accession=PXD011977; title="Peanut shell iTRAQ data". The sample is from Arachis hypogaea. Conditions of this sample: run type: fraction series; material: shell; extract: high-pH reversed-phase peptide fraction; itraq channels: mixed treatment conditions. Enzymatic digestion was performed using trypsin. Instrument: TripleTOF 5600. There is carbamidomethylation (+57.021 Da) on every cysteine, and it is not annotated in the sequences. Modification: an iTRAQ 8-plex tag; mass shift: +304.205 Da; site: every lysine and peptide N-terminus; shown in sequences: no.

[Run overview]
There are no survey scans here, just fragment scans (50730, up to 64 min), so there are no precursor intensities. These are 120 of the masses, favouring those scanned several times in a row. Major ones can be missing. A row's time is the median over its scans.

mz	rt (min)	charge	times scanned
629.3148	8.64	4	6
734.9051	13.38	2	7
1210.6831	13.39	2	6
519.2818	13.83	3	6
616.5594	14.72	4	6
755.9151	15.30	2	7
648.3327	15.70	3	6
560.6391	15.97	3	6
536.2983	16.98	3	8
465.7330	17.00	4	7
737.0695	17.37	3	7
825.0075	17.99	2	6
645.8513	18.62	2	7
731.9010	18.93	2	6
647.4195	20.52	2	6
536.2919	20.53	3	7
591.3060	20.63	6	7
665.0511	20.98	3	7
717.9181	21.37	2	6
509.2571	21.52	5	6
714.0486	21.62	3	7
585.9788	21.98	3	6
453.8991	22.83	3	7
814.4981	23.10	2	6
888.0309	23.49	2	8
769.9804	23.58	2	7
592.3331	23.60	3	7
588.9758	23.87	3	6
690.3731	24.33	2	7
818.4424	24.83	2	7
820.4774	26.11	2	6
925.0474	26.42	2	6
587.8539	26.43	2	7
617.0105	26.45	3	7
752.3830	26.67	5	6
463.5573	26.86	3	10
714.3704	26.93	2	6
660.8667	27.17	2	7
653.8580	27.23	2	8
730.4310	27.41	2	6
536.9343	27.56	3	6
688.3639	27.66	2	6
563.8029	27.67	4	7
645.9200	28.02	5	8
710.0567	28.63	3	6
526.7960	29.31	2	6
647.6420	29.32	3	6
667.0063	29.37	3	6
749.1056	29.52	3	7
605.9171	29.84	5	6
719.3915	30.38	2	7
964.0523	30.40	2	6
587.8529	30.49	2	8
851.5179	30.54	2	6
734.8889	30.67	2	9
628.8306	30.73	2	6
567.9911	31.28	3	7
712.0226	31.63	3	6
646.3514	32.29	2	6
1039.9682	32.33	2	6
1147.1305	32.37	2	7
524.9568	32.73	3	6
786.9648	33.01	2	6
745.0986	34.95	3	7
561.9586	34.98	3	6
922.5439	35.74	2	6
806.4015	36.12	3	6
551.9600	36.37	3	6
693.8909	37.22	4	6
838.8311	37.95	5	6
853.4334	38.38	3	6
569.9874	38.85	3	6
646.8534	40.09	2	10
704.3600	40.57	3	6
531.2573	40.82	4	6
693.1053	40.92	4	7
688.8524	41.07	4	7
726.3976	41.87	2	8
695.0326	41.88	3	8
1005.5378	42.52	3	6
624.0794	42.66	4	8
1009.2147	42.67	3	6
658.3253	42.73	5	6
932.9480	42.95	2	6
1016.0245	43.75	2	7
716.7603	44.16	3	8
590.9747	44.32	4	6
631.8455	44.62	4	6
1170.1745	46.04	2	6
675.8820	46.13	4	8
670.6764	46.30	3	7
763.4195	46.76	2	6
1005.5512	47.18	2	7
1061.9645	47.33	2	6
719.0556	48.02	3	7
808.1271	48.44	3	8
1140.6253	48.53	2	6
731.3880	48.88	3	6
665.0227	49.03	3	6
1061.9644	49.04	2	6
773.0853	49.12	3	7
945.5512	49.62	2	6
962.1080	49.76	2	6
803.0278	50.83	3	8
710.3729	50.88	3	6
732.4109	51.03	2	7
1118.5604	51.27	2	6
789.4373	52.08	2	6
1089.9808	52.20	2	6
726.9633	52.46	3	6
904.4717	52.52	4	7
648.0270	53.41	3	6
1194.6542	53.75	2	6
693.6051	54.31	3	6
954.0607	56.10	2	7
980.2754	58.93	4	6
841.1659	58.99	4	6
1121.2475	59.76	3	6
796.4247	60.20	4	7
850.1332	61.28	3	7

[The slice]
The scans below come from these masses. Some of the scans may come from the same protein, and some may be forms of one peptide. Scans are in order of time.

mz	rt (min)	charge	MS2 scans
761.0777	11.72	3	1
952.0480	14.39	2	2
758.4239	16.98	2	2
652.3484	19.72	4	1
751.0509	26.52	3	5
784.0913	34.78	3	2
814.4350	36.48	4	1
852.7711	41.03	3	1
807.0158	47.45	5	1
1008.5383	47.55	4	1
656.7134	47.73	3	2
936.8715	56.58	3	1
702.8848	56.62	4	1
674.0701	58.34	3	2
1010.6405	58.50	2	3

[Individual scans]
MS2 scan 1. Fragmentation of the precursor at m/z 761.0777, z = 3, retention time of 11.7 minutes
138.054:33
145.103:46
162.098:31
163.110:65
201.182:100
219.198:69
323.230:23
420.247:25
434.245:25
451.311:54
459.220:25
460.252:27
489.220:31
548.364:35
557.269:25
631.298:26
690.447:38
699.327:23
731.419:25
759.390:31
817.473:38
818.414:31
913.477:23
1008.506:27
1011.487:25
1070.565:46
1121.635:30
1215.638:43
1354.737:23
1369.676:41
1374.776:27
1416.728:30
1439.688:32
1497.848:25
Best hit: unassigned

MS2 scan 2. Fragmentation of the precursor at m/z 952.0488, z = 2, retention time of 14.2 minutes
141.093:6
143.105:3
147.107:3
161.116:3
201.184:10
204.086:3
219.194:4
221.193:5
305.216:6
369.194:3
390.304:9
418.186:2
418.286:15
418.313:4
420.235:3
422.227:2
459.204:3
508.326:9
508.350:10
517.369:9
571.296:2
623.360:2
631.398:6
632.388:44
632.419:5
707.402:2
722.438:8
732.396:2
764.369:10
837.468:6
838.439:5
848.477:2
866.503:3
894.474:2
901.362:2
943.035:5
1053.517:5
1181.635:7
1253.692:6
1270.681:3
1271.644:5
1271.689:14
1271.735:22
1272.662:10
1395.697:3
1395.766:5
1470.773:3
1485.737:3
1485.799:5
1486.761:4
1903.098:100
Best hit: IVDPHTVDVDGK
Probability correct: 0.99
Explained peaks: 305.22 -> cleaved tag | 390.30 -> a1 | 508.35 -> y2 | 517.37 -> b2 | 623.36 -> y3 | 632.39 -> b3 | 722.44 -> y4 | 837.47 -> y5 | 848.48 -> b5-H2O | 866.50 -> b5 | 943.04 -> precursor-H2O^2+ | 1181.64 -> b8 | 1253.69 -> y9-H2O | 1271.69 -> y9 | 1395.77 -> b10 | 1485.80 -> y11

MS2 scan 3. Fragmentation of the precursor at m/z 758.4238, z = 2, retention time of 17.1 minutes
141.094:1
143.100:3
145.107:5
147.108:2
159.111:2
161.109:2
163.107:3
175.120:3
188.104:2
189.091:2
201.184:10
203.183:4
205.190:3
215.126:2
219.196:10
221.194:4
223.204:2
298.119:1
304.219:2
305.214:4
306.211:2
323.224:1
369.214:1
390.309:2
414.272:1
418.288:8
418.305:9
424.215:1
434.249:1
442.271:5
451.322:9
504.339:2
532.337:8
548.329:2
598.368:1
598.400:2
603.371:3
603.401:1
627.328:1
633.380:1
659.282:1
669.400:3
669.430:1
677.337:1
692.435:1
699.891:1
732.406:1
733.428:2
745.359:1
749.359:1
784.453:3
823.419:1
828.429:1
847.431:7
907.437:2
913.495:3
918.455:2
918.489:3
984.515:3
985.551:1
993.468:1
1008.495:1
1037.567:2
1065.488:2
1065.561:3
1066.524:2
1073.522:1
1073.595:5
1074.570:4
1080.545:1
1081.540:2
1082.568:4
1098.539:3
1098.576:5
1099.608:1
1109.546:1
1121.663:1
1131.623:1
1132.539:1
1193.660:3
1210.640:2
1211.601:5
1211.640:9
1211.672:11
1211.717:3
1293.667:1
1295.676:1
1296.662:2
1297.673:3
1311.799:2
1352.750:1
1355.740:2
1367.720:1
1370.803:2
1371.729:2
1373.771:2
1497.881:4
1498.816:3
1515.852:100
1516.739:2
Best hit: INAEDAFK
Probability correct: 0.90
Explained peaks: 305.21 -> cleaved tag | 390.31 -> a1 | 451.32 -> y1 | 504.34 -> a2 | 532.34 -> b2 | 603.37 -> b3 | 669.43 -> y3 | 732.41 -> b4 | 784.45 -> y4 | 847.43 -> b5 | 913.50 -> y5 | 918.49 -> b6 | 984.52 -> y6 | 1065.56 -> b7 | 1080.55 -> y7-H2O | 1081.54 -> y7-NH3 | 1098.58 -> y7

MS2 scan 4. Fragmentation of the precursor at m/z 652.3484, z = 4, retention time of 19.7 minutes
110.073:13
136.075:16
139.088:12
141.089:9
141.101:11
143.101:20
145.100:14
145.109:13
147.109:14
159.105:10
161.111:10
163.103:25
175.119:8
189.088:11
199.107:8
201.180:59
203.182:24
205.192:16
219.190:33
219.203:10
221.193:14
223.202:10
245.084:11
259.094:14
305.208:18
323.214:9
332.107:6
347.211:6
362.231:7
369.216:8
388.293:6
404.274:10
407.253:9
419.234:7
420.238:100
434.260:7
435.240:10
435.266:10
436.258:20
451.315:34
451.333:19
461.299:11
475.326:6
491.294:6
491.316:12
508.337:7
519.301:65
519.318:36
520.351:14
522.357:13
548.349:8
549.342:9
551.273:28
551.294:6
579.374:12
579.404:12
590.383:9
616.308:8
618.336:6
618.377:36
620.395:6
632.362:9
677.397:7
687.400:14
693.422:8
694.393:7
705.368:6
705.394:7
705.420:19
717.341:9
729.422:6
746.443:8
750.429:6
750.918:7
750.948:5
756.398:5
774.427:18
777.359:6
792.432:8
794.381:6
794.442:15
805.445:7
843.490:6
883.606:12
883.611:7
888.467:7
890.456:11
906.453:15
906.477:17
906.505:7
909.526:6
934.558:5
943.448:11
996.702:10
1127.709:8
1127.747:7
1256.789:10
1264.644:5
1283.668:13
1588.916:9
Best hit: DVVSSNLSDEEMLKK
Probability correct: 0.99
Explained peaks: 332.11 -> int. SDE | 420.24 -> b1 | 451.32 -> y1 | 491.32 -> a2 | 519.30 -> b2 | 590.38 -> a3 | 618.38 -> b3 | 620.40 -> y5-NH3^2+ | 687.40 -> b4-H2O | 693.42 -> y6^2+ | 705.42 -> b4 | 750.92 -> y7^2+ | 774.43 -> b5-H2O | 792.43 -> b5 | 794.44 -> y8^2+ | 883.61 -> y2 | 888.47 -> b6-H2O | 906.48 -> b6 | 996.70 -> y3 | 1127.75 -> y4 | 1256.79 -> y5

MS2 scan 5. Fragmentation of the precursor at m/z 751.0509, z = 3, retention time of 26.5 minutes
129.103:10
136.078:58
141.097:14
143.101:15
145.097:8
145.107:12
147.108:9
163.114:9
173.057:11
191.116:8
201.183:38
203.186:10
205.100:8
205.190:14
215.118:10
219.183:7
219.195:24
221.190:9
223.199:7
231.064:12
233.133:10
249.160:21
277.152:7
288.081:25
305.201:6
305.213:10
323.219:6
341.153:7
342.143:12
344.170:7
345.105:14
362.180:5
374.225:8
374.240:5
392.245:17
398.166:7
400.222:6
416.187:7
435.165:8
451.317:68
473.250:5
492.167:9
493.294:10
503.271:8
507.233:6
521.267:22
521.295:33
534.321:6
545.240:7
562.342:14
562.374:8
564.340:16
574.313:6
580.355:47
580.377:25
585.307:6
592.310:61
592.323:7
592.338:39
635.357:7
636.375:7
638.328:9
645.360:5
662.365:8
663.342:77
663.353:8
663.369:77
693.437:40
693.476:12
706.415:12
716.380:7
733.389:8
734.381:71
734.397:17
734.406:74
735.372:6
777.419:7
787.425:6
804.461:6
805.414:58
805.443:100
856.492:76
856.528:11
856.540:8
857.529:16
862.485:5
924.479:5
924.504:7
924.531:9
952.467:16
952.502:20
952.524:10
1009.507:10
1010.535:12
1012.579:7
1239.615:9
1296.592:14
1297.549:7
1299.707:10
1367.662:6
Best hit: SEAAAAFGN(deam)DGVYLEK
Probability correct: 0.85
Alternative assignments: SEAAAAFGNDGVYLEK isolated at M+1 [0.10]
Explained peaks, assuming the first: 136.08 -> immonium Y | 288.08 -> int. GN(deam)D | 305.21 -> cleaved tag | 345.11 -> int. GN(deam)DG | 392.25 -> b1 | 451.32 -> y1 | 493.29 -> a2 | 503.27 -> b2-H2O | 521.30 -> b2 | 562.34 -> y2-H2O | 564.34 -> a3 | 574.31 -> b3-H2O | 580.36 -> y2 | 592.32 -> b3 | 645.36 -> b4-H2O | 663.37 -> b4 | 693.44 -> y3 | 716.38 -> b5-H2O | 734.40 -> b5 | 787.43 -> b6-H2O | 805.44 -> b6 | 856.49 -> y4 | 924.50 -> a7 | 952.50 -> b7 | 1009.51 -> b8 | 1012.58 -> y6 | 1296.59 -> b11

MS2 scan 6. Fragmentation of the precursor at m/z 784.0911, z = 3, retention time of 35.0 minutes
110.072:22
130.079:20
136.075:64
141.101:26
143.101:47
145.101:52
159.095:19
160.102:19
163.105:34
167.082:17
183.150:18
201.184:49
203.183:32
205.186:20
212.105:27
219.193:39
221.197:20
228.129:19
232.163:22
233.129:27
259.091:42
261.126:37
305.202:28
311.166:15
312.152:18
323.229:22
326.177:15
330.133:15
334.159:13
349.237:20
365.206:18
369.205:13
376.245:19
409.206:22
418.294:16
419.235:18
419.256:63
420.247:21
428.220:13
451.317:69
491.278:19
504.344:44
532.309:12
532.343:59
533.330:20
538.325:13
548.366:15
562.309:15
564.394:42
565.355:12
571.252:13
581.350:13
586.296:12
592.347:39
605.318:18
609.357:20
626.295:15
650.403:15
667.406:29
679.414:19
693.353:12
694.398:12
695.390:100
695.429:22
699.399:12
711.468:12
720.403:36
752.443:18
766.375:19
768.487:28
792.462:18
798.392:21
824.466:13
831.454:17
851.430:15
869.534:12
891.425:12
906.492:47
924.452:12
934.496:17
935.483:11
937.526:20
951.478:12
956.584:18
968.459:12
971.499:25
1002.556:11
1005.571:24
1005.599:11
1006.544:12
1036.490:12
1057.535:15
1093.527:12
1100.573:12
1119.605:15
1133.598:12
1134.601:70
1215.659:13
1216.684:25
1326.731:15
Best hit: NLYPNVEPYSTGFLK
Probability correct: 0.99
Explained peaks: 136.08 -> immonium Y | 419.26 -> b1 | 451.32 -> y1 | 504.34 -> a2 | 532.34 -> b2 | 564.39 -> y2 | 667.41 -> a3 | 695.39 -> b3 | 711.47 -> y3 | 768.49 -> y4 | 792.46 -> b4 | 869.53 -> y5 | 906.49 -> b5 | 956.58 -> y6 | 1005.57 -> b6 | 1134.60 -> b7 | 1216.68 -> y8

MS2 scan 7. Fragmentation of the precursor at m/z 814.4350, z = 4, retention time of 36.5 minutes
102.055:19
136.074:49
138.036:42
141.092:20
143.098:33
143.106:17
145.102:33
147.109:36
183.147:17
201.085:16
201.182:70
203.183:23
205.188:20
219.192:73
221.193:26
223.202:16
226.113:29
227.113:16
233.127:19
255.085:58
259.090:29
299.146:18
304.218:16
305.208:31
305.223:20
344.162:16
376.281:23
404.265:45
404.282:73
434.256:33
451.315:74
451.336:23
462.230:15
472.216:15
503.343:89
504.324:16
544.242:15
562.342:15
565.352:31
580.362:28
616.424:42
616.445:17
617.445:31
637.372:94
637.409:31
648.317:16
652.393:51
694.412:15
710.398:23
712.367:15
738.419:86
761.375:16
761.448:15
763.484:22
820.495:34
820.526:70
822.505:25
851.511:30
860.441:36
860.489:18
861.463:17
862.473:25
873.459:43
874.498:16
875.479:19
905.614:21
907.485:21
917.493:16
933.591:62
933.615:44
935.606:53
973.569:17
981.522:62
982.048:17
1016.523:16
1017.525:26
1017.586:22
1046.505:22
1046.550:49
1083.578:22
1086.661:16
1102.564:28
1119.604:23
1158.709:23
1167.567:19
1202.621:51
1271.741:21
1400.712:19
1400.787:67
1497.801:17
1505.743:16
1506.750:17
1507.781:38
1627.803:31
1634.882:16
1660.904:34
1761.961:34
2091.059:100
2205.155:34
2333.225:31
Best hit: EYLKEEPYTAEEIEAITGEK
Probability correct: 0.99
Explained peaks: 102.06 -> immonium E | 136.07 -> immonium Y | 434.26 -> b1 | 451.32 -> y1 | 562.34 -> y2-H2O | 580.36 -> y2 | 637.37 -> y3 | 710.40 -> b3 | 738.42 -> y4 | 851.51 -> y5 | 981.52 -> b11^2+ | 1102.56 -> b13^2+ | 1202.62 -> b15^2+ | 1271.74 -> b5 | 1400.79 -> b6 | 1660.90 -> b8 | 1761.96 -> b9 | 2091.06 -> b12 | 2333.23 -> b14

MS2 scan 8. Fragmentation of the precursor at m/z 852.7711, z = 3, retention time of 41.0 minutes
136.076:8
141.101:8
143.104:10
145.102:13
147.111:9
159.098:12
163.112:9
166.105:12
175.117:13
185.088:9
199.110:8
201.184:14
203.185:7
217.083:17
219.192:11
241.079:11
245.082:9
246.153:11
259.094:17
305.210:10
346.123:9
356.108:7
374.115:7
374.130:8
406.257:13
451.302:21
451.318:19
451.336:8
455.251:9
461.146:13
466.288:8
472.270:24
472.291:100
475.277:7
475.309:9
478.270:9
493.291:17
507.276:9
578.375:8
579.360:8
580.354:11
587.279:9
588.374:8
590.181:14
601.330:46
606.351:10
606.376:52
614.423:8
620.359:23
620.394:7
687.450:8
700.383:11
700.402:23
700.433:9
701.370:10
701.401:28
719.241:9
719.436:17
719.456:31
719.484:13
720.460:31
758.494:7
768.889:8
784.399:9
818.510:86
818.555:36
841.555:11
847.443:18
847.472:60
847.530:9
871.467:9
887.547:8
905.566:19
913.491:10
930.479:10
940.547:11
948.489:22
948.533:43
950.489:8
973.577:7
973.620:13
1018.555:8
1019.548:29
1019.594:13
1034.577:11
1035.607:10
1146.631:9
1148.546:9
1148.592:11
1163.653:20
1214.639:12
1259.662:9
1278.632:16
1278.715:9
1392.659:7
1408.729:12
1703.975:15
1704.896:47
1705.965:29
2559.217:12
Best hit: TSILVSEEDEEATFVEPSLR isolated at M+1
Probability correct: 0.90
Explained peaks: 175.12 -> y1 | 305.21 -> cleaved tag | 346.12 -> int. SEE | 406.26 -> b1 | 472.29 -> y4 | 475.28 -> b2-H2O | 493.29 -> b2 | 578.38 -> a3 | 588.37 -> b3-H2O | 601.33 -> y5 | 606.38 -> b3 | 700.40 -> y6 | 701.40 -> y6 13C | 719.46 -> b4 | 720.46 -> b4 13C | 847.47 -> y7 | 887.55 -> b6-H2O | 905.57 -> b6 | 948.53 -> y8 | 1019.55 -> y9 | 1148.59 -> y10 | 1163.65 -> b8 | 1392.66 -> y12

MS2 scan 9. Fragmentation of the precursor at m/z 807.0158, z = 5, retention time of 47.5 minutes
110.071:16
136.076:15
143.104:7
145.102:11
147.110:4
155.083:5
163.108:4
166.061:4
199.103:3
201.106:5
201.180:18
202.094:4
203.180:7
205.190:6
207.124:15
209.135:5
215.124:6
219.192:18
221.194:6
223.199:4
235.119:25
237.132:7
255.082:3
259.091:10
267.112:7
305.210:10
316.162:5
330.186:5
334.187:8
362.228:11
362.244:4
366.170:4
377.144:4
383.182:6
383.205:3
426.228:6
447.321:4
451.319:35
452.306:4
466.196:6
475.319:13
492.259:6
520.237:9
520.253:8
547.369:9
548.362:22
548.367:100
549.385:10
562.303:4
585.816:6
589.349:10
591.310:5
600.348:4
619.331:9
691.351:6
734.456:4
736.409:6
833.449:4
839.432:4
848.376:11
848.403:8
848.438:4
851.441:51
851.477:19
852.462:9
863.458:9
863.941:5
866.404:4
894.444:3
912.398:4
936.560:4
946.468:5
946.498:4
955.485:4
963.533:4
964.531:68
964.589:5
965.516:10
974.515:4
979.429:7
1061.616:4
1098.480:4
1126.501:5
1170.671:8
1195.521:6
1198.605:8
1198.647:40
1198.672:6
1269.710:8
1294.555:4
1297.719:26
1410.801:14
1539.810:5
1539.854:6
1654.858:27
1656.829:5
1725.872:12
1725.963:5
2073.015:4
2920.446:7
Best hit: GINFDLPHVIEDAPSYPGVEHVGGDMFVSVPK
Probability correct: 0.90
Explained peaks: 110.07 -> immonium H | 136.08 -> immonium Y | 207.12 -> int. PH-CO | 235.12 -> int. PH | 237.13 -> int. HV | 305.21 -> cleaved tag | 334.19 -> int. PHV | 362.23 -> b1 | 377.14 -> int. NFD | 447.32 -> a2 | 451.32 -> y1 | 475.32 -> b2 | 520.25 -> int. PGVEH | 548.37 -> y2 | 591.31 -> b8-NH3^2+ | 833.45 -> b5-H2O | 851.44 -> b5 | 863.46 -> b13^2+ | 946.50 -> b15-H2O^2+ | 955.49 -> b15^2+ | 964.53 -> b6 | 1198.65 -> b8 | 1297.72 -> b9 | 1410.80 -> b10 | 1539.85 -> b11 | 1654.86 -> b12 | 2920.45 -> b25

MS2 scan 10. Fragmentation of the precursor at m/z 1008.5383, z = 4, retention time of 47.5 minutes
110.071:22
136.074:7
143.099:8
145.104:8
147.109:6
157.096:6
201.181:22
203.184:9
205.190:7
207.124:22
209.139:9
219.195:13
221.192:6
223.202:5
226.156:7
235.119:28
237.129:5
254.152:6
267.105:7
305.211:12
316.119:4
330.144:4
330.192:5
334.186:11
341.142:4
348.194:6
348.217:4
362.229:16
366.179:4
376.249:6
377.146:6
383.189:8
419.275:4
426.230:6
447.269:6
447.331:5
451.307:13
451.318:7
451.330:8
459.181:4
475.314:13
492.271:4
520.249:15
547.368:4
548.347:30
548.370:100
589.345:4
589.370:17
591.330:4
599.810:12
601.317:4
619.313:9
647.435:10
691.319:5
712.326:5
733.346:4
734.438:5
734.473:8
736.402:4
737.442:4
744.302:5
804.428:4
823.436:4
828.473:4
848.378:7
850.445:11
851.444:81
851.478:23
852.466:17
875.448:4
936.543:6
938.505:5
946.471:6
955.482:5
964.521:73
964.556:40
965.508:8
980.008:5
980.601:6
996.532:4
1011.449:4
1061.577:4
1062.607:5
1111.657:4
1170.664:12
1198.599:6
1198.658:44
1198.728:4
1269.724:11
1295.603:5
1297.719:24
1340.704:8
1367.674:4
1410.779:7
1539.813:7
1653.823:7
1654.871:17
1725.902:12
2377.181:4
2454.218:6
Same neutral mass as scan 9, at another charge and at about the same time. Recurring here: scan 9's b5, b8, b9, b10, b12, b15^2+, y1 and y2.
Best hit: GINFDLPHVIEDAPSYPGVEHVGGDMFVSVPK
Probability correct: 0.99
Explained peaks: 110.07 -> immonium H | 136.07 -> immonium Y | 157.10 -> int. GV | 207.12 -> int. PH-CO | 235.12 -> int. PH | 267.11 -> int. EH | 305.21 -> cleaved tag | 334.19 -> int. PHV | 362.23 -> b1 | 377.15 -> int. NFD | 383.19 -> int. PGVE | 447.27 -> int. LPHV | 447.33 -> a2 | 451.32 -> y1 | 475.31 -> b2 | 520.25 -> int. PGVEH | 548.37 -> y2 | 589.37 -> b3 | 619.31 -> int. PGVEHV | 647.44 -> y3 | 734.47 -> y4 | 851.44 -> b5 | 936.54 -> a6 | 955.48 -> b15^2+ | 964.56 -> b6 | 980.01 -> y16^2+ | 980.60 -> y6 | 1061.58 -> b7 | 1111.66 -> y7 | 1198.66 -> b8 | 1269.72 -> a9 | 1297.72 -> b9 | 1340.70 -> y10 | 1367.67 -> y23^2+ | 1410.78 -> b10 | 1539.81 -> b11 | 1654.87 -> b12 | 1725.90 -> b13 | 2377.18 -> y20

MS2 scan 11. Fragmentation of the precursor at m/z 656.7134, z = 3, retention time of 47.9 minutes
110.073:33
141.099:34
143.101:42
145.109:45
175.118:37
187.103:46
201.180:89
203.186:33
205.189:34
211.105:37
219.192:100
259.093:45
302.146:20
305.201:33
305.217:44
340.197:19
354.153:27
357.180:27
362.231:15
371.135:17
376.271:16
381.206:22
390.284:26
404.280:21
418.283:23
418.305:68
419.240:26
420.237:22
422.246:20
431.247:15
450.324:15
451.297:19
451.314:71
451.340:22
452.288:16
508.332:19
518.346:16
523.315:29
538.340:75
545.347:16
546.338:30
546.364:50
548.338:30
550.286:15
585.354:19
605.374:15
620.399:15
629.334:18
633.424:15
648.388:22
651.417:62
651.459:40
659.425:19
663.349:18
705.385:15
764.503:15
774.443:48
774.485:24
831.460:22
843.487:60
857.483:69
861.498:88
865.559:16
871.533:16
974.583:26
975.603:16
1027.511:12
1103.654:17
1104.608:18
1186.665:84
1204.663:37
Best hit: LQIDSLETILSK
Probability correct: 0.99
Explained peaks: 418.31 -> b1 | 451.31 -> y1 | 538.34 -> y2 | 545.35 -> y7-H2O^2+ | 546.36 -> b2 | 633.42 -> y3-H2O | 843.49 -> b5-H2O | 861.50 -> b5 | 865.56 -> y5 | 974.58 -> b6 | 1186.67 -> b8-H2O | 1204.66 -> b8

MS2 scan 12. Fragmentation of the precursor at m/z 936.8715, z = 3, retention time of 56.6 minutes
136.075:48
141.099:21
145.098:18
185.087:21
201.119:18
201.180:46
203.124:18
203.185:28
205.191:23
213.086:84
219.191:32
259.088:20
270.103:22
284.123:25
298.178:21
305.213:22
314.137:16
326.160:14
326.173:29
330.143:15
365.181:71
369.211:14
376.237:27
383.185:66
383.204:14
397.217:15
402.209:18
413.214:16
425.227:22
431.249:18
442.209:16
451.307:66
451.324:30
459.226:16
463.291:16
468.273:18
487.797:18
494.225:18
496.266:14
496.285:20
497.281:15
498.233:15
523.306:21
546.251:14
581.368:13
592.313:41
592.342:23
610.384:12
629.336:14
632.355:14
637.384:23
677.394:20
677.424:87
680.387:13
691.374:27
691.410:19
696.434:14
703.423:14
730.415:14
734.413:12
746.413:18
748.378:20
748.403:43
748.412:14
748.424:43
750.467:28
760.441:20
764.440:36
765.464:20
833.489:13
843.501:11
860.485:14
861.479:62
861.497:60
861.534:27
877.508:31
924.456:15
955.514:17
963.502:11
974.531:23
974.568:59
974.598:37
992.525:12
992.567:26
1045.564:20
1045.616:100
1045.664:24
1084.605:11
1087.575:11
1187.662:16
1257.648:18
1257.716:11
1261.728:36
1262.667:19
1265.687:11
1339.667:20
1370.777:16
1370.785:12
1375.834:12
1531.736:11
Best hit: ASEVGLLAPDLVAYLDISPEK
Probability correct: 0.99
Explained peaks: 136.08 -> immonium Y | 284.12 -> int. APD | 298.18 -> int. ISP | 305.21 -> cleaved tag | 326.17 -> int. PDL | 451.32 -> y1 | 592.31 -> b3 | 677.42 -> y3 | 730.42 -> b5-H2O | 748.41 -> b5 | 764.44 -> y4 | 843.50 -> b6-H2O | 861.50 -> b6 | 974.53 -> y6-H2O | 974.57 -> b7 | 992.57 -> y6 | 1045.62 -> b8 | 1257.72 -> b10 | 1370.79 -> b11

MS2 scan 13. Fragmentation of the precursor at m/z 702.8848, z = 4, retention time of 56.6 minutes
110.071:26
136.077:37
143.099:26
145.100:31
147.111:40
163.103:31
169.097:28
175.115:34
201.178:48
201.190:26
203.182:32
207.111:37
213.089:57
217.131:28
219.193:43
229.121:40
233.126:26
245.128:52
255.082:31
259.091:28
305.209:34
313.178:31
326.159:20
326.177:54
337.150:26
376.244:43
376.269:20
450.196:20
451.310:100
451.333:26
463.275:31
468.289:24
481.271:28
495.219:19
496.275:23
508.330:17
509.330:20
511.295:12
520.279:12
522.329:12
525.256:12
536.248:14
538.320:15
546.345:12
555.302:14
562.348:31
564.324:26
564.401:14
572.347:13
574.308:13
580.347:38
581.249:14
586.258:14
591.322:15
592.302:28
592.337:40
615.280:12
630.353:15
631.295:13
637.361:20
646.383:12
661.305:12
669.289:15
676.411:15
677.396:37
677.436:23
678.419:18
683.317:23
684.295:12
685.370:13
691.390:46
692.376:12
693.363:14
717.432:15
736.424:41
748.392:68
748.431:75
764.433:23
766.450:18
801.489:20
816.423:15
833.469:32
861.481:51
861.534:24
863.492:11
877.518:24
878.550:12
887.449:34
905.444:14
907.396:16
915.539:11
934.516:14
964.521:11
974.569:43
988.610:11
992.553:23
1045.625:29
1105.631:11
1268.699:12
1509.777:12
The same neutral mass as scan 12, in a different charge state and at about the same time. The peaks in common include scan 12's b6, b7, b8, y4 and y6.
Best hit: ASEVGLLAPDLVAYLDISPEK
Probability correct: 0.99
Explained peaks: 136.08 -> immonium Y | 305.21 -> cleaved tag | 376.24 -> b1 | 451.31 -> y1 | 463.28 -> b2 | 562.35 -> y2-H2O | 564.32 -> a3 | 574.31 -> b3-H2O | 580.35 -> y2 | 677.40 -> y3 | 691.39 -> b4 | 748.39 -> b5 | 764.43 -> y4 | 861.48 -> b6 | 877.52 -> y5 | 974.57 -> b7 | 992.55 -> y6 | 1045.63 -> b8 | 1105.63 -> y7 | 1268.70 -> y8

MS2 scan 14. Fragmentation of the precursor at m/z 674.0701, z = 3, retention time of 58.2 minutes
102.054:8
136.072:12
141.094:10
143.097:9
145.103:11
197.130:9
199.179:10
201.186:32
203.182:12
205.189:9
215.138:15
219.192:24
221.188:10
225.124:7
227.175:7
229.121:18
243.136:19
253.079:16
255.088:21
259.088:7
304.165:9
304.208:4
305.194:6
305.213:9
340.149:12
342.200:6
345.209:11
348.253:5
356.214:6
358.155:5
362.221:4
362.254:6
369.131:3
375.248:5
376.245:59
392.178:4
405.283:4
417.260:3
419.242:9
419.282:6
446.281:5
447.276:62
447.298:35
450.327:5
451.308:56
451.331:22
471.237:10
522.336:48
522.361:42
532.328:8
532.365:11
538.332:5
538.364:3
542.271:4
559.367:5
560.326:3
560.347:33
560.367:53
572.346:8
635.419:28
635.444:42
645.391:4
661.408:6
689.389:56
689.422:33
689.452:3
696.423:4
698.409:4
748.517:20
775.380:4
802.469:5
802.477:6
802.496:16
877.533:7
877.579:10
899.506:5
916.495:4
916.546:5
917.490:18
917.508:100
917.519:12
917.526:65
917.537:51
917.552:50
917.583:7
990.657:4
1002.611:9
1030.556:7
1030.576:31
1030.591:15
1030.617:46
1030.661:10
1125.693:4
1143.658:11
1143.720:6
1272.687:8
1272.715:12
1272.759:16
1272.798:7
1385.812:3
Best hit: AAIELDLLEIIAK
Probability correct: 0.99
Explained peaks: 102.05 -> immonium E | 305.21 -> cleaved tag | 348.25 -> a1 | 376.25 -> b1 | 522.36 -> y2 | 560.37 -> b3 | 635.44 -> y3 | 689.42 -> b4 | 748.52 -> y4 | 802.50 -> b5 | 877.58 -> y5 | 899.51 -> b6-H2O | 917.53 -> b6 | 990.66 -> y6 | 1002.61 -> a7 | 1030.62 -> b7 | 1125.69 -> b8-H2O | 1272.72 -> b9 | 1385.81 -> b10

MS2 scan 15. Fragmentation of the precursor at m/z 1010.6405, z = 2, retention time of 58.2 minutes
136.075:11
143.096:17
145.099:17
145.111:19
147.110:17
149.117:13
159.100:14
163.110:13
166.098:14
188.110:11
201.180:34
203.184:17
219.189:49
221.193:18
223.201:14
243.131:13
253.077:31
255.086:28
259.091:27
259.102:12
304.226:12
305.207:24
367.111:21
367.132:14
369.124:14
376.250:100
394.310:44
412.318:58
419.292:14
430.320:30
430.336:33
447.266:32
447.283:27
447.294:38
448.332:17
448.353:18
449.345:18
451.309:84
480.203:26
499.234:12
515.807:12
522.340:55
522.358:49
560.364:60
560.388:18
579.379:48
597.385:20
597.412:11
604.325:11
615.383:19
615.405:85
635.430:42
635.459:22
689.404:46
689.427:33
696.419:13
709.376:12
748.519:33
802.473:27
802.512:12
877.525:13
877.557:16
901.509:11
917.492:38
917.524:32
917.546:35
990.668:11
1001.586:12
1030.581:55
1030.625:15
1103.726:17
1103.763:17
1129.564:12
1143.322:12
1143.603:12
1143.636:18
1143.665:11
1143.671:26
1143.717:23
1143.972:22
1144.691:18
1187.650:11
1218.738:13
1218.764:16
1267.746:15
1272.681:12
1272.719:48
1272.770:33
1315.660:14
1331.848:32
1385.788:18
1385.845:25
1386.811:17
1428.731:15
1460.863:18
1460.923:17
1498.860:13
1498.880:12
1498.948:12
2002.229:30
The same neutral mass as scan 14, at another charge and at about the same time. Shared peaks include that scan's b5, b6, b7, b9, y2, y3, y4 and y6.
Best hit: AAIELDLLEIIAK
Probability correct: 0.99
Explained peaks: 376.25 -> b1 | 419.29 -> a2 | 447.28 -> b2 | 451.31 -> y1 | 522.36 -> y2 | 560.36 -> b3 | 635.43 -> y3 | 689.40 -> b4 | 748.52 -> y4 | 802.51 -> b5 | 877.56 -> y5 | 917.52 -> b6 | 990.67 -> y6 | 1030.63 -> b7 | 1103.73 -> y7 | 1143.67 -> b8 | 1218.76 -> y8 | 1272.72 -> b9 | 1331.85 -> y9 | 1385.85 -> b10 | 1460.86 -> y10 | 1498.88 -> b11

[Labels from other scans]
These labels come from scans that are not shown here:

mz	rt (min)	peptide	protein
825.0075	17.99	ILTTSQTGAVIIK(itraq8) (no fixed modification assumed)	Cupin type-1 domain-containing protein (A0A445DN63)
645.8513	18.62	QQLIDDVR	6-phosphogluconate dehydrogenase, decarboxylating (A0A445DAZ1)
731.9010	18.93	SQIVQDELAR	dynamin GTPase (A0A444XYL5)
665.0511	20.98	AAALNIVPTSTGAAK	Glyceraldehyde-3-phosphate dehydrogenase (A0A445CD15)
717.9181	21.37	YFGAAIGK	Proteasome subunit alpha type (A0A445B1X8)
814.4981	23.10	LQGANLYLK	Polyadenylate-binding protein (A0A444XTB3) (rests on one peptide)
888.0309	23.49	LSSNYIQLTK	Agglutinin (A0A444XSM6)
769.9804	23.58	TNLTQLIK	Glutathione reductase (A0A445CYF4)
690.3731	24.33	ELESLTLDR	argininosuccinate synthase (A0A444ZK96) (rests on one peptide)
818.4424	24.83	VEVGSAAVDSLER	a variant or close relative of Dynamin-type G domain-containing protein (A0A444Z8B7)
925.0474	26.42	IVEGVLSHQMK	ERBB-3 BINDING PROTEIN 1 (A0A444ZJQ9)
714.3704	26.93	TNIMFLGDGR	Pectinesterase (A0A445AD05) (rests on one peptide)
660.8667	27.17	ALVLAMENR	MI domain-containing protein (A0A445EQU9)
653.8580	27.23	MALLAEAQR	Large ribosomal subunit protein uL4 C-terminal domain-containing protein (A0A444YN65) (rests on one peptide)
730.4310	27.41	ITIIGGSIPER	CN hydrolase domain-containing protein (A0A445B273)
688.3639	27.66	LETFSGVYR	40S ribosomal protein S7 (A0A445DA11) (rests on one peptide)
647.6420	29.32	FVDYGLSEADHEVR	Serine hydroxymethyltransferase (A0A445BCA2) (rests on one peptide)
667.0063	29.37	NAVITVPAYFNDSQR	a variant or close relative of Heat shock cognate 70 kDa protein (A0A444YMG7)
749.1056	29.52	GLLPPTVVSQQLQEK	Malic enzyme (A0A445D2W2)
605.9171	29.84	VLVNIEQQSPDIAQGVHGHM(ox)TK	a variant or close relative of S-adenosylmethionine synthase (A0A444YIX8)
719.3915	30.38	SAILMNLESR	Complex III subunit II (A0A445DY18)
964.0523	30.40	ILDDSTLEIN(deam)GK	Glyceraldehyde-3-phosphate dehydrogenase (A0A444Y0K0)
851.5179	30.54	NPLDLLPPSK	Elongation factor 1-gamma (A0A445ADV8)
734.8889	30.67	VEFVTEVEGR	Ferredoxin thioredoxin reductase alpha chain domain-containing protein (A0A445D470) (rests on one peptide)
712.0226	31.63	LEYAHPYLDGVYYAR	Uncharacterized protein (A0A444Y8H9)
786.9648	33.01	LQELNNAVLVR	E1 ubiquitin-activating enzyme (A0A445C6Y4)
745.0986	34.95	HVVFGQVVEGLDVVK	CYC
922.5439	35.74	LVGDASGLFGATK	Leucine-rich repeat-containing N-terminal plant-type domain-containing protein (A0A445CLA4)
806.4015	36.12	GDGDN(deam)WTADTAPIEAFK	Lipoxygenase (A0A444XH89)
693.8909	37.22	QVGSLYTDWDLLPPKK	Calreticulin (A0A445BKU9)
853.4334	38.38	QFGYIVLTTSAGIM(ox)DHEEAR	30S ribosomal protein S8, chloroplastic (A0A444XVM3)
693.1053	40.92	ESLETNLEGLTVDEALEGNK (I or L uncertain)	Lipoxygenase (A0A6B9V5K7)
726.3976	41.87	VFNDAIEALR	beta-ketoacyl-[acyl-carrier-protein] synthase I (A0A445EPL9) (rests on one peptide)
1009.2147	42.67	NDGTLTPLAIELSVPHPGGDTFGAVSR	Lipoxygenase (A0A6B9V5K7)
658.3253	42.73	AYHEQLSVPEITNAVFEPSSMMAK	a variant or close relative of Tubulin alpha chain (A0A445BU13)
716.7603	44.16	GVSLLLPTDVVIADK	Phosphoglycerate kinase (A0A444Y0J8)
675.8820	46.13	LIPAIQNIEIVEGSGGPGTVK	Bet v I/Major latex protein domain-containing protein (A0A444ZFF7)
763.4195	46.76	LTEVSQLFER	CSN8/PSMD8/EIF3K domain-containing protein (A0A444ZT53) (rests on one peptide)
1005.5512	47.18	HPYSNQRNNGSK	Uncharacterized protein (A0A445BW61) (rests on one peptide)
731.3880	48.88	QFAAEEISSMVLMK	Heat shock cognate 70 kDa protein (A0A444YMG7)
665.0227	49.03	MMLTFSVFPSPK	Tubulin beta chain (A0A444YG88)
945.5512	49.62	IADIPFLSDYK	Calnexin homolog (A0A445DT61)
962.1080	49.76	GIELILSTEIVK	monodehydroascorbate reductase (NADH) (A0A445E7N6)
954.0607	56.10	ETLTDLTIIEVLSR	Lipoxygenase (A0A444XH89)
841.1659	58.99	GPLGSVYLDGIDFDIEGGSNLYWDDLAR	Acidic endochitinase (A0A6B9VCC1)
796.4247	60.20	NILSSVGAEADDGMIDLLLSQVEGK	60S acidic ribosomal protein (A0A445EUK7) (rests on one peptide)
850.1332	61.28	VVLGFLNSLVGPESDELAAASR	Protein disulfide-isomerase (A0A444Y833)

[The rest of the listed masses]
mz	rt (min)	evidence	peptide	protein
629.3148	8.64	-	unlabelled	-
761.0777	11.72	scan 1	unlabelled	-
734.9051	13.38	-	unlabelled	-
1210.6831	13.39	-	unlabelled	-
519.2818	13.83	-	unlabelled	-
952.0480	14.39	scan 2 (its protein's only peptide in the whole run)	IVDPHTVDVDGK	Glutathione reductase (A0A444YGG9) (rests on one peptide)
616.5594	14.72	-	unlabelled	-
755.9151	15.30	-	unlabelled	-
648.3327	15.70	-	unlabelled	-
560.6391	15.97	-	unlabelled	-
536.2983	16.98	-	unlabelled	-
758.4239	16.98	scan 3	INAEDAFK	biotin carboxylase (A0A445DVB4)
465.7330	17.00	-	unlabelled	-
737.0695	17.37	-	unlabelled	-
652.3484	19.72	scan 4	DVVSSNLSDEEMLKK	Galactokinase (A0A445AWB8)
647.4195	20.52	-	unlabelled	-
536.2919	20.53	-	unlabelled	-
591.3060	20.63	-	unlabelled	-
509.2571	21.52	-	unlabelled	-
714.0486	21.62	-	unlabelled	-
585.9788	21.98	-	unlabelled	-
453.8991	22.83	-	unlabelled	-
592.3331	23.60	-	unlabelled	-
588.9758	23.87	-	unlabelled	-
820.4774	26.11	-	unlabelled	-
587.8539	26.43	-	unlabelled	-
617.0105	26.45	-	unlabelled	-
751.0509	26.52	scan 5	SEAAAAFGN(deam)DGVYLEK	biotin carboxylase (A0A445DVB4)
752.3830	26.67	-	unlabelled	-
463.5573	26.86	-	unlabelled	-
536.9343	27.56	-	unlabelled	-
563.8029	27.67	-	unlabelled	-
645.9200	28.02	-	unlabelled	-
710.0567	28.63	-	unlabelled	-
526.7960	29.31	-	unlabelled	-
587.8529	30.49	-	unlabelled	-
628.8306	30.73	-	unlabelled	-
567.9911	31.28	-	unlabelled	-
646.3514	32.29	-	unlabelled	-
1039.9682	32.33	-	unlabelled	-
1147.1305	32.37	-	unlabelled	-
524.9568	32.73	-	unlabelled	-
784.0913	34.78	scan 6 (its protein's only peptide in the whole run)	NLYPNVEPYSTGFLK	Proline iminopeptidase (A0A444WXU4) (rests on one peptide)
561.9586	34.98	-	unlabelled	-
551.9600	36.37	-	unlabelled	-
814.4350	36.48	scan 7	EYLKEEPYTAEEIEAITGEK	Galactokinase (A0A445AWB8)
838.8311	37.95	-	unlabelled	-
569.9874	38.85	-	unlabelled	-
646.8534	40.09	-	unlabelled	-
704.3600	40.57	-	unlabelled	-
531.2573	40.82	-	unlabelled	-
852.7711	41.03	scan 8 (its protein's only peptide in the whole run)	TSILVSEEDEEATFVEPSLR isolated at M+1	Fructose-1,6-bisphosphatase, cytosolic (A0A444YX51) (rests on one peptide)
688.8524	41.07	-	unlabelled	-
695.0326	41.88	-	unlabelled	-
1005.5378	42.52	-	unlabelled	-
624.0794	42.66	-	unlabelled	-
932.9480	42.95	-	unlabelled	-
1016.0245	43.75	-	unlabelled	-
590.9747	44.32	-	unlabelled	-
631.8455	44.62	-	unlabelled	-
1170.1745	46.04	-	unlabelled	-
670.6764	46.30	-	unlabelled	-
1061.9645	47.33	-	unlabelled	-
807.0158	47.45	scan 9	GINFDLPHVIEDAPSYPGVEHVGGDMFVSVPK	caffeate O-methyltransferase (A0A445B683)
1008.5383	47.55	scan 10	GINFDLPHVIEDAPSYPGVEHVGGDMFVSVPK	caffeate O-methyltransferase (A0A445B683)
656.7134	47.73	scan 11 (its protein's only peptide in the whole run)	LQIDSLETILSK	MAR-binding filament-like protein (A0A445BQ74) (rests on one peptide)
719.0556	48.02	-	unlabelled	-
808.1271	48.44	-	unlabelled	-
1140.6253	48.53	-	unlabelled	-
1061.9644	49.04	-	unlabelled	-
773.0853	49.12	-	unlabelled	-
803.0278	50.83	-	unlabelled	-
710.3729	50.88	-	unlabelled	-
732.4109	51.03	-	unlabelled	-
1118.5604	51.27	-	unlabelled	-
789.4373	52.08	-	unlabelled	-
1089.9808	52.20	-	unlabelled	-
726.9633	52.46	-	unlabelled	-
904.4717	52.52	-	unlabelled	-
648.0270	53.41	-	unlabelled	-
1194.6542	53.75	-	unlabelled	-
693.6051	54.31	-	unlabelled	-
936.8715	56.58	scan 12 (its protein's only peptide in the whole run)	ASEVGLLAPDLVAYLDISPEK	Thymidylate kinase (A0A445AJI4) (rests on one peptide)
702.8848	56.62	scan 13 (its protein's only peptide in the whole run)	ASEVGLLAPDLVAYLDISPEK	Thymidylate kinase (A0A445AJI4) (rests on one peptide)
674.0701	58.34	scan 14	AAIELDLLEIIAK	caffeate O-methyltransferase (A0A445B683)
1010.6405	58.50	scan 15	AAIELDLLEIIAK	caffeate O-methyltransferase (A0A445B683)
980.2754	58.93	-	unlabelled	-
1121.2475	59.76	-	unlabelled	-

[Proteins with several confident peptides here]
- Scans 3 and 5: 2 peptides of biotin carboxylase (Ahy_A03g013369, A0A445DVB4). These scans cover residues 353-368 and 506-513 of its 637 residues.
- Scans 4 and 7: 2 peptides of Galactokinase (Ahy_B01g055503, A0A445AWB8). These scans cover residues 320-339 and 381-395 of its 497 residues.
- Scans 9, 10, 14 and 15: 2 peptides of caffeate O-methyltransferase (Ahy_A10g048910, A0A445B683). These scans cover residues 38-50 and 227-258 of its 365 residues.